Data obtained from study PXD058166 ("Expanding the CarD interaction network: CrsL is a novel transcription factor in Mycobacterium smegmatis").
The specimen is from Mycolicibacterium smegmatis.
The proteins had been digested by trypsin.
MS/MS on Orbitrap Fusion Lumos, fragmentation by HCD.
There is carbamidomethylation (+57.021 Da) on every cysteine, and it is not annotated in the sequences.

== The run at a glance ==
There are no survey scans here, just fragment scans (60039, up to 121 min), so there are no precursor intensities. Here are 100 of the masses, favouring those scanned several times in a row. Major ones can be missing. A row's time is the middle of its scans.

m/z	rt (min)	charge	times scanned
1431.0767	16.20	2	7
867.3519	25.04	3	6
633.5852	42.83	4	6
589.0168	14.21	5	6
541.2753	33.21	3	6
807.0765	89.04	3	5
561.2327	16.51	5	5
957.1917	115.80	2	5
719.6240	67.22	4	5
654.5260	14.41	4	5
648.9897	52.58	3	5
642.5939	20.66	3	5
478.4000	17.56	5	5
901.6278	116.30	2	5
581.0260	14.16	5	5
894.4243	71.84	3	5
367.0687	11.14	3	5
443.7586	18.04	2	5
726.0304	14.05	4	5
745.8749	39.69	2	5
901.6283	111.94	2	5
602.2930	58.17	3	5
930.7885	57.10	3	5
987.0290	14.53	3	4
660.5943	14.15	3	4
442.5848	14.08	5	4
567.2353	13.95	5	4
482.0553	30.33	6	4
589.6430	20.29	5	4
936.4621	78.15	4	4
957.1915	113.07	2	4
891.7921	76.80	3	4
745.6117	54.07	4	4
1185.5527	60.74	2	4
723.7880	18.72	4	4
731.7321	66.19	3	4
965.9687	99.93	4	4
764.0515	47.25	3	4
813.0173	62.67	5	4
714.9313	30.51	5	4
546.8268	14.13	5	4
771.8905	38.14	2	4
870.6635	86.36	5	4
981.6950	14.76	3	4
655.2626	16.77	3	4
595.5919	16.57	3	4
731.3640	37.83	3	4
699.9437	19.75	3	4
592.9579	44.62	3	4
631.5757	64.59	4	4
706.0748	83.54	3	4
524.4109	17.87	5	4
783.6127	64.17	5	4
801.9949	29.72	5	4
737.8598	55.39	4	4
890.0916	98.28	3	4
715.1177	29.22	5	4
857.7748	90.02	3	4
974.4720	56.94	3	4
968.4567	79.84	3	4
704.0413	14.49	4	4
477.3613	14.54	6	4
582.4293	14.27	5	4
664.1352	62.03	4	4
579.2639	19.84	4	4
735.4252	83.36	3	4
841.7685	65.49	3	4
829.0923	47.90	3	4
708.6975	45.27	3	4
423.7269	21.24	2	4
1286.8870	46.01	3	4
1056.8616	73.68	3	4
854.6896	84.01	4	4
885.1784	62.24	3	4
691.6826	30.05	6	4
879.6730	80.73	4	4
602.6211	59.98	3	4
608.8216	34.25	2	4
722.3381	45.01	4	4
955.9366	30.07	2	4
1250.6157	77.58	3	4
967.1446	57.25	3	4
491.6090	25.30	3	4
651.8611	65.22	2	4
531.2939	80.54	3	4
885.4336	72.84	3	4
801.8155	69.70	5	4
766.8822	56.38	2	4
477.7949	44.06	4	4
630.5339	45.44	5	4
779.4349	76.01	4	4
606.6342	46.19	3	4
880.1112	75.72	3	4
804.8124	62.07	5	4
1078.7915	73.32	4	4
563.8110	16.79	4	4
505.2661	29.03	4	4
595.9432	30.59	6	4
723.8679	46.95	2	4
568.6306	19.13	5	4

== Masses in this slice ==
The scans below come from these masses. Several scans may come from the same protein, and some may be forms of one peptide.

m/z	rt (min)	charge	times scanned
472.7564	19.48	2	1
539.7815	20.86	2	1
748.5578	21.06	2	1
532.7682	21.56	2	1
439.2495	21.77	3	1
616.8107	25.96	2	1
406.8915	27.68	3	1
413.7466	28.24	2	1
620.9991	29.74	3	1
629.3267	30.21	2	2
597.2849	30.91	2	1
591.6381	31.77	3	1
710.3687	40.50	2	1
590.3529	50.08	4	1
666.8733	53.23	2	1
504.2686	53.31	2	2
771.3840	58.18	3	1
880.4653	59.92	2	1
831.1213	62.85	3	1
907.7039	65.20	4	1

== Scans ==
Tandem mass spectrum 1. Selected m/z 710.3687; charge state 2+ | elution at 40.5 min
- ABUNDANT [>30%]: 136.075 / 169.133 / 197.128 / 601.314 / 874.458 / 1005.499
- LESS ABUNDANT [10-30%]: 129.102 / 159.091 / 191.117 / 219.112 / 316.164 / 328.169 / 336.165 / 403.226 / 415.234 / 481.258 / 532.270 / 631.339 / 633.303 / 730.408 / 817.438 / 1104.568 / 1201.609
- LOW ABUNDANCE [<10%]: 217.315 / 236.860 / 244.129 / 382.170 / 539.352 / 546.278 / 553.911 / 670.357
Peptide call: FAPVMGSVVEAANK
Confidence: 99%
Source protein: Phosphoribosylformylglycinamidine synthase subunit PurQ (purQ, I7FTA1)
Identified fragments: 403.23 (y4) | 532.27 (y5 +E) | 631.34 (y6 +V) | 730.41 (y7 +V) | 817.44 (y8 +S) | 874.46 (y9 +G) | 1005.50 (y10 +M) | 1104.57 (y11 +V) | 1201.61 (y12 +P) | 601.31 (y12^2) | 219.11 (b2 +FA) | 316.16 (b3 +P) | 415.23 (b4 +V) | 546.28 (b5 +M) | 129.10 (y1-H2O) | 244.13 (y2-NH3) | 191.12 (a2) | 169.13 (PV-CO internal) | 197.13 (PV internal) | 328.17 (PVM internal)

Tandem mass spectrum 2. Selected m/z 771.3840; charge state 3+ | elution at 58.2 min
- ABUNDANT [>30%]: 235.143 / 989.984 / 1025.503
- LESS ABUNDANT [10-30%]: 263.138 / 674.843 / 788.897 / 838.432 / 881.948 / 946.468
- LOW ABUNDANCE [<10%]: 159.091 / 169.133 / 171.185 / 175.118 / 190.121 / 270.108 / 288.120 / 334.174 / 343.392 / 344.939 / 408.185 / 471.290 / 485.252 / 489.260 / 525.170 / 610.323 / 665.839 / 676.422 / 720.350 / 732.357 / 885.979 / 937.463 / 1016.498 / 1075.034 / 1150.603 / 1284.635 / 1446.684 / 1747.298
Peptide call: YVASESVLDELEGEDRVVFR
Confidence: 99%
Source protein: Phosphoribosylformylglycinamidine synthase subunit PurQ (purQ, I7FTA1)
Identified fragments: 175.12 (y1 +R) | 676.42 (y5) | 489.26 (y8^2 +GED) | 610.32 (y10^2 +LE) | 674.84 (y11^2 +E) | 732.36 (y12^2 +D) | 788.90 (y13^2 +L) | 838.43 (y14^2 +V) | 881.95 (y15^2 +S) | 989.98 (y17^2 +SE) | 1025.50 (y18^2 +A) | 1075.03 (y19^2 +V) | 263.14 (b2 +YV) | 334.17 (b3 +A) | 665.84 (y11-H2O^2) | 1446.68 (y12-NH3) | 1016.50 (y18-H2O^2) | 235.14 (a2) | 270.11 (ASE-H2O internal) | 288.12 (ASE internal)

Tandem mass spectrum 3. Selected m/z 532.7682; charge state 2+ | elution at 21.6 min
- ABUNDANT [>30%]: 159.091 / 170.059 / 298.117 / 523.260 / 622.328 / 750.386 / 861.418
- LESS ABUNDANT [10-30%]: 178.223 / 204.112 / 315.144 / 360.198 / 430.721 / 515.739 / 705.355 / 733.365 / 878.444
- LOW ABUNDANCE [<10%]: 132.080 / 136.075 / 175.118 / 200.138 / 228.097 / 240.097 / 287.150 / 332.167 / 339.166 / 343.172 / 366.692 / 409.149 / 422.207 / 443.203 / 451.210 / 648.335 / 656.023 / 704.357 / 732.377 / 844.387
Peptide call: WQQVYGQR
Confidence: 99%
Source protein: Guanylate cyclase (MSMEI_5077, I7GDQ2)
Identified fragments: 175.12 (y1 +R) | 360.20 (y3 +GQ) | 523.26 (y4 +Y) | 622.33 (y5 +V) | 750.39 (y6 +Q) | 878.44 (y7 +Q) | 315.14 (b2 +WQ) | 443.20 (b3 +Q) | 343.17 (y3-NH3) | 733.37 (y6-NH3) | 861.42 (y7-NH3) | 298.12 (b2-NH3) | 287.15 (a2) | 136.08 (immonium Y) | 159.09 (immonium W)

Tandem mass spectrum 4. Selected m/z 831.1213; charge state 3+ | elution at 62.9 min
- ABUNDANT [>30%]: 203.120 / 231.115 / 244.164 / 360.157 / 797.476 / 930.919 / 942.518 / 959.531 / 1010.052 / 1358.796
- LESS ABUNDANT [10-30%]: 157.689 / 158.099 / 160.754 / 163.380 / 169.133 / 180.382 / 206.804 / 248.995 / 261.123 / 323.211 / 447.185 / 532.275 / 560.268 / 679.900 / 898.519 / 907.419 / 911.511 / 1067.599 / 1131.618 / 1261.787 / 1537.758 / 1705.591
Peptide call: MVELTPYEGIPHLITPIITEPK
Confidence: 90%
Source protein: DNA translocase FtsK (MSMEG_2690, A0QVT6)
Identified fragments: 244.16 (y2 +PK) | 797.48 (y7) | 898.52 (y8 +T) | 1358.80 (y12) | 679.90 (y12^2) | 959.53 (y17^2) | 1010.05 (y18^2 +T) | 231.12 (b2 +MV) | 360.16 (b3 +E) | 203.12 (a2) | 261.12 (PY internal) | 447.19 (PYEG internal) | 560.27 (PYEGI internal)

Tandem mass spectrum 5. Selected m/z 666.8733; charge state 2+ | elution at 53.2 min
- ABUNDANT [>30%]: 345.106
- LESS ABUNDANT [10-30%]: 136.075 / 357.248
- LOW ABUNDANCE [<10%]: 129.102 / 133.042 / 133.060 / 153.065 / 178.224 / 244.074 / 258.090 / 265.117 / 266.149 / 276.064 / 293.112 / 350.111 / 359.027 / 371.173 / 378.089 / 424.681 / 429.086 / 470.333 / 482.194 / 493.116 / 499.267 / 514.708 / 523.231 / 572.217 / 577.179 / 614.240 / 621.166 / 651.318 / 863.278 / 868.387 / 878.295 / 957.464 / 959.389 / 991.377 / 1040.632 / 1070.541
Peptide call: YETGADLLIPLK
Confidence: 90%
Source protein: Phosphoribosylformylglycinamidine synthase subunit PurQ (purQ, I7FTA1)
Identified fragments: 357.25 (y3 +PLK) | 470.33 (y4 +I) | 1040.63 (y10) | 293.11 (b2 +YE) | 129.10 (y1-H2O) | 265.12 (a2) | 136.08 (immonium Y)

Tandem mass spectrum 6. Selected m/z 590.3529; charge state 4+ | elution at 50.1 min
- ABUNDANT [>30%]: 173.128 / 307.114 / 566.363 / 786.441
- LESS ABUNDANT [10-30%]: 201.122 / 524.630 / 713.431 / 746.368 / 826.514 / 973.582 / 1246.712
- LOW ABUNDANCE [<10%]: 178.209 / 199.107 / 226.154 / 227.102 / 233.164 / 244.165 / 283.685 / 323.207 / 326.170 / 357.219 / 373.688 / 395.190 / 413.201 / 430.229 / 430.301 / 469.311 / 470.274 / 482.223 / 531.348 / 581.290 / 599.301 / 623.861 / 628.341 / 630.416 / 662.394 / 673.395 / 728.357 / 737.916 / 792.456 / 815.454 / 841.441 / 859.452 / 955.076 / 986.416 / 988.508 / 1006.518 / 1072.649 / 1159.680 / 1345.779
Peptide call: AAGIHLVLATQRPSVDVVTGLIK
Confidence: 90%
Source protein: DNA translocase FtsK (MSMEG_2690, A0QVT6)
Identified fragments: 430.30 (y4) | 531.35 (y5 +T) | 630.42 (y6 +V) | 792.46 (y15^2) | 955.08 (y18^2 +LVL) | 662.39 (b7) | 815.45 (b16^2)

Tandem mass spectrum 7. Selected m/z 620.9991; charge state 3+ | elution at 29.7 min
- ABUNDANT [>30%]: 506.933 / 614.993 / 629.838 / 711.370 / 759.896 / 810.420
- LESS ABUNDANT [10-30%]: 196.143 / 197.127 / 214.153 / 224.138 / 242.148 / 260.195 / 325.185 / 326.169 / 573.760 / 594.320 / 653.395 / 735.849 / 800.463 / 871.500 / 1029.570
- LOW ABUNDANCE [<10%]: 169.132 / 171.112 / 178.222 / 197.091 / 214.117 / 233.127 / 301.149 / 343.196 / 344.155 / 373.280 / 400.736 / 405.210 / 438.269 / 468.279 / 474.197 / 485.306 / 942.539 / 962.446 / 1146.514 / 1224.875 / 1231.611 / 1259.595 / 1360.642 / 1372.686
Peptide call: QLTPYASREQENALLK
Confidence: 90%
Source protein: Guanylate cyclase (MSMEI_5077, I7GDQ2)
Identified fragments: 260.20 (y2 +LK) | 373.28 (y3 +L) | 594.32 (y10^2) | 629.84 (y11^2 +A) | 711.37 (y12^2 +Y) | 759.90 (y13^2 +P) | 506.93 (y13^3) | 810.42 (y14^2 +T) | 242.15 (b2 +QL) | 343.20 (b3 +T) | 224.14 (b2-H2O) | 325.19 (b3-H2O) | 326.17 (b3-NH3) | 735.85 (b13-H2O^2) | 214.15 (a2) | 614.99 (precursor-H2O^3)

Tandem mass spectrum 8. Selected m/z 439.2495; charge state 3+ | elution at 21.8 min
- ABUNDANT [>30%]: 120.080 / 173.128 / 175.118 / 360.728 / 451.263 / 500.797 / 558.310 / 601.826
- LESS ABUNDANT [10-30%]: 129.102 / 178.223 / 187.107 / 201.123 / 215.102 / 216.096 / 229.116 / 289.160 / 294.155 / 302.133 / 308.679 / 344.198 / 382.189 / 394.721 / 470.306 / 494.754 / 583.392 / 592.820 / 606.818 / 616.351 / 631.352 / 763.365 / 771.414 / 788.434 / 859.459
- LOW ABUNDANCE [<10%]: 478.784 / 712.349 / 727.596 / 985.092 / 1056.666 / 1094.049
Peptide call: LSDVLTAPSTRR
Confidence: 99%
Source protein: DNA translocase FtsK (MSMEG_2690, A0QVT6)
Identified fragments: 175.12 (y1 +R) | 616.35 (y5) | 308.68 (y5^2) | 344.20 (y6^2 +A) | 788.43 (y7 +T) | 394.72 (y7^2) | 451.26 (y8^2 +L) | 500.80 (y9^2 +V) | 558.31 (y10^2 +D) | 601.83 (y11^2 +S) | 201.12 (b2 +LS) | 771.41 (y7-NH3) | 592.82 (y11-H2O^2) | 173.13 (a2) | 187.11 (DV-CO internal) | 215.10 (DV internal) | 302.13 (SDV internal)

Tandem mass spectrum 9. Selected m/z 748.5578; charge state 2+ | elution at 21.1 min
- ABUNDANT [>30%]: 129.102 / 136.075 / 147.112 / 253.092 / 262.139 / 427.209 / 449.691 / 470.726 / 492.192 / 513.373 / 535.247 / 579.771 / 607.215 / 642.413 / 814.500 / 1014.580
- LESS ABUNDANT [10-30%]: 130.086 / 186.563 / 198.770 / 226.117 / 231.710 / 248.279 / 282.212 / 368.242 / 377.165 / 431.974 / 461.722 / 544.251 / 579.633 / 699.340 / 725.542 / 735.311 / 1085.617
Peptide call: unknown

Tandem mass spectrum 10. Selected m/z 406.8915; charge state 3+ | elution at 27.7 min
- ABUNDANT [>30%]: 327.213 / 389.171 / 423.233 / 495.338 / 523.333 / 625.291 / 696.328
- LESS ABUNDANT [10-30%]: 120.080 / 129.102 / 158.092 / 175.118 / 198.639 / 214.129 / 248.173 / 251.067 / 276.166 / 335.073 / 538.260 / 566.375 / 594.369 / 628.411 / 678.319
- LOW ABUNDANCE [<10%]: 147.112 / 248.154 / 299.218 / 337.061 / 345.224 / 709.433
Peptide call: GRLPVASDFTR
Confidence: 99%
Source protein: Guanylate cyclase (MSMEI_5077, I7GDQ2)
Identified fragments: 175.12 (y1 +R) | 276.17 (y2 +T) | 423.23 (y3 +F) | 538.26 (y4 +D) | 625.29 (y5 +S) | 696.33 (y6 +A) | 214.13 (b2 +GR) | 327.21 (b3 +L) | 523.33 (b5 +PV) | 594.37 (b6 +A) | 158.09 (y1-NH3) | 678.32 (y6-H2O) | 299.22 (a3) | 495.34 (a5) | 566.38 (a6) | 120.08 (immonium F)

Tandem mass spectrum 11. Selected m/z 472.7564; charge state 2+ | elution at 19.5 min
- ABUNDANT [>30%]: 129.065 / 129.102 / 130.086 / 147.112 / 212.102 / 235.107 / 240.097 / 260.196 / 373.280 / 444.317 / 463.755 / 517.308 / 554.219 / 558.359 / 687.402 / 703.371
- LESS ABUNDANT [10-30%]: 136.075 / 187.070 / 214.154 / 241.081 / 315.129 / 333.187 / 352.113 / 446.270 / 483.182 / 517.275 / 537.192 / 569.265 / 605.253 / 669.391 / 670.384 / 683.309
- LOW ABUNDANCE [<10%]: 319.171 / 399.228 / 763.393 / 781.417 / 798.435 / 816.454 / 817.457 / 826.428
Peptide call: EQENALLK
Confidence: 99%
Source protein: Guanylate cyclase (MSMEI_5077, I7GDQ2)
Identified fragments: 147.11 (y1 +K) | 260.20 (y2 +L) | 373.28 (y3 +L) | 444.32 (y4 +A) | 558.36 (y5 +N) | 687.40 (y6 +E) | 129.10 (y1-H2O) | 130.09 (y1-NH3) | 669.39 (y6-H2O) | 798.44 (y7-NH3) | 399.23 (y7-H2O^2) | 240.10 (b2-H2O) | 241.08 (b2-NH3) | 483.18 (b4-H2O) | 554.22 (b5-H2O) | 315.13 (ENA internal)

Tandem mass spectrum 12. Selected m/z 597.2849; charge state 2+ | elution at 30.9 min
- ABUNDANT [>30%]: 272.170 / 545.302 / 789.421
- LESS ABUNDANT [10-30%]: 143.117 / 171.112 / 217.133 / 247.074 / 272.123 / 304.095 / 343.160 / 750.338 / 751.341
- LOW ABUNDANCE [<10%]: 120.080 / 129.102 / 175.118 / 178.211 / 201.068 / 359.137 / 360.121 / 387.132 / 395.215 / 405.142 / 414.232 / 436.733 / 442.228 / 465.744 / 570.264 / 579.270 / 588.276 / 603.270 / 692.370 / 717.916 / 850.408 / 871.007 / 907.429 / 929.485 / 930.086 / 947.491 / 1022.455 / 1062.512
Peptide call: MDGTPFPTTAR
Confidence: 99%
Source protein: Guanylate cyclase (MSMEI_5077, I7GDQ2)
Identified fragments: 175.12 (y1 +R) | 545.30 (y5) | 692.37 (y6 +F) | 789.42 (y7 +P) | 395.22 (y7^2) | 947.49 (y9 +GT) | 1062.51 (y10 +D) | 247.07 (b2 +MD) | 304.10 (b3 +G) | 405.14 (b4 +T) | 436.73 (y8-H2O^2) | 929.49 (y9-H2O) | 387.13 (b4-H2O) | 588.28 (precursor-H2O^2) | 120.08 (immonium F)
Likely interfering peptide: AVDGVFTDDPR [z=2] - 171.11 (b2) | 272.17 (y2) | 343.16 (b4) | 442.23 (b5) | 603.27 (y5) | 750.34 (y6)

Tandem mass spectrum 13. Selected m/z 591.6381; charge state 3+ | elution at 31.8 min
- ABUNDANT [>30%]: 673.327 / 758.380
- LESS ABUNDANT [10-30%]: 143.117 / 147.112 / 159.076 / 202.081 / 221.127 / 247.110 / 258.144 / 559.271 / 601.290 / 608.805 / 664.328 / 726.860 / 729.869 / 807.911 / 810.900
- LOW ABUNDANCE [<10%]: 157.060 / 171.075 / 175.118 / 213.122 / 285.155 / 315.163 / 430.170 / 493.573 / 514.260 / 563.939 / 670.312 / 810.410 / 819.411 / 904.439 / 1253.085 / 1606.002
Peptide call: SAVGIEVPNTDREMVR
Confidence: 90%
Source protein: DNA translocase FtsK (MSMEG_2690, A0QVT6)
Identified fragments: 175.12 (y1 +R) | 559.27 (y9^2) | 608.81 (y10^2 +V) | 673.33 (y11^2 +E) | 729.87 (y12^2 +I) | 758.38 (y13^2 +G) | 807.91 (y14^2 +V) | 159.08 (b2 +SA) | 258.14 (b3 +V) | 315.16 (b4 +G)

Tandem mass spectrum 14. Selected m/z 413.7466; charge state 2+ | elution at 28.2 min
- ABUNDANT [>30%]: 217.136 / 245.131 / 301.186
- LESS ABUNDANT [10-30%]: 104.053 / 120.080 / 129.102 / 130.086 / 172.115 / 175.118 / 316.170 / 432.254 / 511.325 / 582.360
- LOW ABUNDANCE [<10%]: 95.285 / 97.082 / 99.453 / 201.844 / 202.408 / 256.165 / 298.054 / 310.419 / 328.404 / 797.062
Peptide call: MLAPIPGK
Confidence: 90%
Source protein: DNA translocase FtsK (MSMEG_2690, A0QVT6)
Identified fragments: 301.19 (y3 +PGK) | 511.33 (y5 +PI) | 256.17 (y5^2) | 582.36 (y6 +A) | 245.13 (b2 +ML) | 316.17 (b3 +A) | 129.10 (y1-H2O) | 130.09 (y1-NH3) | 217.14 (a2) | 104.05 (immonium M)

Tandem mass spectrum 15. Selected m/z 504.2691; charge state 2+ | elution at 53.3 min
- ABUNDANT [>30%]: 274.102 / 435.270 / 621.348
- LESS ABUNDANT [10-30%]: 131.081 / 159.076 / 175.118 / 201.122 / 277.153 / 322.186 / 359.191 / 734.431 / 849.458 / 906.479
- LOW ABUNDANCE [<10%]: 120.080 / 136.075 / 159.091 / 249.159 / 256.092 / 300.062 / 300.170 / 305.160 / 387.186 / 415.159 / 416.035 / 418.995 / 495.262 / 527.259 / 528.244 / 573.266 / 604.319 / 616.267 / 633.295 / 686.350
Peptide call: TGDIWLFR
Confidence: 99%
Source protein: Guanylate cyclase (MSMEI_5077, I7GDQ2)
Identified fragments: 175.12 (y1 +R) | 322.19 (y2 +F) | 435.27 (y3 +L) | 621.35 (y4 +W) | 734.43 (y5 +I) | 849.46 (y6 +D) | 906.48 (y7 +G) | 159.08 (b2 +TG) | 274.10 (b3 +D) | 387.19 (b4 +I) | 573.27 (b5 +W) | 686.35 (b6 +L) | 305.16 (y2-NH3) | 604.32 (y4-NH3) | 256.09 (b3-H2O) | 131.08 (a2) | 359.19 (a4) | 495.26 (precursor-H2O^2) | 300.17 (IW internal) | 120.08 (immonium F) | 159.09 (immonium W)

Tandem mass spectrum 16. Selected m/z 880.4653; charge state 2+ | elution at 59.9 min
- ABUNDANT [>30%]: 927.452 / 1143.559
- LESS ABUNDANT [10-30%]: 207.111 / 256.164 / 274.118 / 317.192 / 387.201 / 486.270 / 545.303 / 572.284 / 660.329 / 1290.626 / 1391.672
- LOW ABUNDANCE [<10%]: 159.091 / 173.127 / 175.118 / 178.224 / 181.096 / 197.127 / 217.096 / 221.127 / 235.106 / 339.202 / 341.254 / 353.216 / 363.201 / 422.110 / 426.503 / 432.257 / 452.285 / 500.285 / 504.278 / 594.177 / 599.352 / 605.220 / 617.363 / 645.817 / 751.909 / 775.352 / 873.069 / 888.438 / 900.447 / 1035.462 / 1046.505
Peptide call: VGVITFPGTLDDIDAAR
Confidence: 99%
Source protein: Phosphoribosylformylglycinamidine synthase subunit PurQ (purQ, I7FTA1)
Identified fragments: 175.12 (y1 +R) | 317.19 (y3 +AA) | 545.30 (y5 +ID) | 660.33 (y6 +D) | 775.35 (y7 +D) | 888.44 (y8 +L) | 1046.51 (y10 +GT) | 1143.56 (y11 +P) | 572.28 (y11^2) | 1290.63 (y12 +F) | 645.82 (y12^2) | 1391.67 (y13 +T) | 256.16 (b3 +VGV) | 617.36 (b6 +ITF) | 452.29 (b5-H2O) | 599.35 (b6-H2O)

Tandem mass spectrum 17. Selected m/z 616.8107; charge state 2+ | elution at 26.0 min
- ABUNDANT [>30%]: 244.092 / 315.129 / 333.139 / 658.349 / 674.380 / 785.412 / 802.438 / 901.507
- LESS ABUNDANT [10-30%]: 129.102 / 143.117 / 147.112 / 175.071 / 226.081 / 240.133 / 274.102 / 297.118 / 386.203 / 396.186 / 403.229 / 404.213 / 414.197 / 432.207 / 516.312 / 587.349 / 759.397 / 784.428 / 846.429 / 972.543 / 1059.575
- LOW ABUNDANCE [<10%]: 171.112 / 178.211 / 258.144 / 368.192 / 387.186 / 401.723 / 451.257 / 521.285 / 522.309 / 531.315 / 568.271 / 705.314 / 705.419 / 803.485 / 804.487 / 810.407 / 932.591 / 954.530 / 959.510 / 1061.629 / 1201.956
Peptide call: SGEISTPLGSER
Confidence: 90%
Source protein: DNA translocase FtsK (MSMEG_2690, A0QVT6)
Identified fragments: 658.35 (y6) | 759.40 (y7 +T) | 846.43 (y8 +S) | 959.51 (y9 +I) | 274.10 (b3 +SGE) | 387.19 (b4 +I)
Likely interfering peptide: SSSAVQSALNAAK [z=2] - 147.11 (y1) | 175.07 (b2) | 333.14 (b4) | 403.23 (y4) | 432.21 (b5) | 516.31 (y5) | 587.35 (y6) | 674.38 (y7) | 802.44 (y8) | 901.51 (y9) | 972.54 (y10) | 1059.58 (y11)

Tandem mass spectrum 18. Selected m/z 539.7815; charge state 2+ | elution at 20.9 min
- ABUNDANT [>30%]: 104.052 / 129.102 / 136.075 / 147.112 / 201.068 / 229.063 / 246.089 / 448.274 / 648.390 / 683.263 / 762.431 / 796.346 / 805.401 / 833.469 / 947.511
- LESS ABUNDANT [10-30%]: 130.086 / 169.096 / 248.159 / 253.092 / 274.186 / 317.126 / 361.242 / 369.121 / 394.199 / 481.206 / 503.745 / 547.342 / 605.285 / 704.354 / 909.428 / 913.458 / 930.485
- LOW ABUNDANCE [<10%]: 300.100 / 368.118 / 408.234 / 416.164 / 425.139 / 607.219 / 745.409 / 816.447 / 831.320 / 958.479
Peptide call: MNANTVSLTK
Confidence: 99%
Source protein: Guanylate cyclase (MSMEI_5077, I7GDQ2)
Identified fragments: 147.11 (y1 +K) | 248.16 (y2 +T) | 361.24 (y3 +L) | 448.27 (y4 +S) | 547.34 (y5 +V) | 648.39 (y6 +T) | 762.43 (y7 +N) | 833.47 (y8 +A) | 947.51 (y9 +N) | 246.09 (b2 +MN) | 317.13 (b3 +A) | 129.10 (y1-H2O) | 130.09 (y1-NH3) | 745.41 (y7-NH3) | 816.45 (y8-NH3) | 408.23 (y8-H2O^2) | 930.49 (y9-NH3) | 229.06 (b2-NH3) | 300.10 (b3-NH3) | 104.05 (immonium M)
Likely interfering peptide: APILSDSSCK [z=2] - 169.10 (b2) | 481.21 (y4) | 683.26 (y6) | 796.35 (y7) | 909.43 (y8)

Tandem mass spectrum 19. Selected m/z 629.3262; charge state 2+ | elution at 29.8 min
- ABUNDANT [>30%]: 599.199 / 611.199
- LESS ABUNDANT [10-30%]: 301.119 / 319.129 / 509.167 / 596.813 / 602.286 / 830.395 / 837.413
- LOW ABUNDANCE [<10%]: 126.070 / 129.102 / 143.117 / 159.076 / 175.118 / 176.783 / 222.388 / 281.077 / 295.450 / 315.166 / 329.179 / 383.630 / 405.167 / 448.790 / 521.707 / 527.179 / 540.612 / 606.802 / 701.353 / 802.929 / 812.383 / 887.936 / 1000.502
Against scan 13, this peptide measures about 515.25 Da lighter. Recurring here: that scan's b2, b4 and y1.
Peptide call: SAVGIEVPNTDR
Confidence: 99%
Source protein: DNA translocase FtsK (MSMEG_2690, A0QVT6)
Identified fragments: 175.12 (y1 +R) | 602.29 (y5) | 701.35 (y6 +V) | 830.40 (y7 +E) | 1000.50 (y9 +GI) | 159.08 (b2 +SA) | 315.17 (b4 +VG) | 812.38 (y7-H2O)

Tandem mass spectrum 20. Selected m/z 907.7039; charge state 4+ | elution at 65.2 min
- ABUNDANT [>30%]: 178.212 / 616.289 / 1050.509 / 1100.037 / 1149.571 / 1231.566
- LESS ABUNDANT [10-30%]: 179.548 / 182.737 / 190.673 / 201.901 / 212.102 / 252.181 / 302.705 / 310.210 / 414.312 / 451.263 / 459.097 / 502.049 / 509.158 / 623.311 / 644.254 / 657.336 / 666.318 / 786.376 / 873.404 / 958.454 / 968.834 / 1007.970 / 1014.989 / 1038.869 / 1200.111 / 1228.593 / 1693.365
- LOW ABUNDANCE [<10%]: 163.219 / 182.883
Peptide call: LAGAEAVSLWHADADLHGVDAVVVPGGFSYGDYLR
Confidence: 90%
Source protein: Phosphoribosylformylglycinamidine synthase subunit PurQ (purQ, I7FTA1)
Identified fragments: 451.26 (y3 +YLR) | 623.31 (y5 +GD) | 786.38 (y6 +Y) | 873.40 (y7 +S) | 1231.57 (y11) | 616.29 (y11^2) | 1014.99 (b20^2) | 1050.51 (b21^2 +A) | 1100.04 (b22^2 +V) | 1149.57 (b23^2 +V) | 212.10 (PGG internal)

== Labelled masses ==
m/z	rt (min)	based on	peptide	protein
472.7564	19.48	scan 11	EQENALLK	Guanylate cyclase (I7GDQ2)
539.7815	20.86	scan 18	MNANTVSLTK	Guanylate cyclase (I7GDQ2)
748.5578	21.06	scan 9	unknown	-
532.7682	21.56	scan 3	WQQVYGQR	Guanylate cyclase (I7GDQ2)
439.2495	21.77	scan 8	LSDVLTAPSTRR	DNA translocase FtsK (A0QVT6)
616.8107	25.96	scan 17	SGEISTPLGSER	DNA translocase FtsK (A0QVT6)
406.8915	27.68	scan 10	GRLPVASDFTR	Guanylate cyclase (I7GDQ2)
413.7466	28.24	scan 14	MLAPIPGK	DNA translocase FtsK (A0QVT6)
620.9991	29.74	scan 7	QLTPYASREQENALLK	Guanylate cyclase (I7GDQ2)
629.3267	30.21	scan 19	SAVGIEVPNTDR	DNA translocase FtsK (A0QVT6)
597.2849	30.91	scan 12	MDGTPFPTTAR	Guanylate cyclase (I7GDQ2)
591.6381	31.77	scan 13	SAVGIEVPNTDREMVR	DNA translocase FtsK (A0QVT6)
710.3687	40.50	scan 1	FAPVMGSVVEAANK	purQ
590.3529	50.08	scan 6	AAGIHLVLATQRPSVDVVTGLIK	DNA translocase FtsK (A0QVT6)
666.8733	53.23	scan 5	YETGADLLIPLK	purQ
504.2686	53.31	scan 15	TGDIWLFR	Guanylate cyclase (I7GDQ2)
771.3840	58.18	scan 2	YVASESVLDELEGEDRVVFR	purQ
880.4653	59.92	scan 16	VGVITFPGTLDDIDAAR	purQ
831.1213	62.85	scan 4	MVELTPYEGIPHLITPIITEPK	DNA translocase FtsK (A0QVT6)
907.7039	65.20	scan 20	LAGAEAVSLWHADADLHGVDAVVVPGGFSYGDYLR	purQ

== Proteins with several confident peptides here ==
- Scans 1, 2, 5, 16 and 20: 5 peptides of Phosphoribosylformylglycinamidine synthase subunit PurQ (purQ, I7FTA1). These scans cover residues 5-21, 25-59, 66-79, 131-142 and 148-167 of its 224 residues.
- Scans 3, 7, 10, 11, 12, 15 and 18: 7 peptides of Guanylate cyclase (MSMEI_5077, I7GDQ2). These scans cover residues 1-10, 17-24, 90-97, 102-117, 122-132 and 140-150 of its 231 residues.
- Scans 4, 6, 8, 13, 14, 17 and 19: 7 peptides of DNA translocase FtsK (MSMEG_2690, A0QVT6). These scans cover residues 511-546, 613-634, 671-682 and 721-743 of its 926 residues.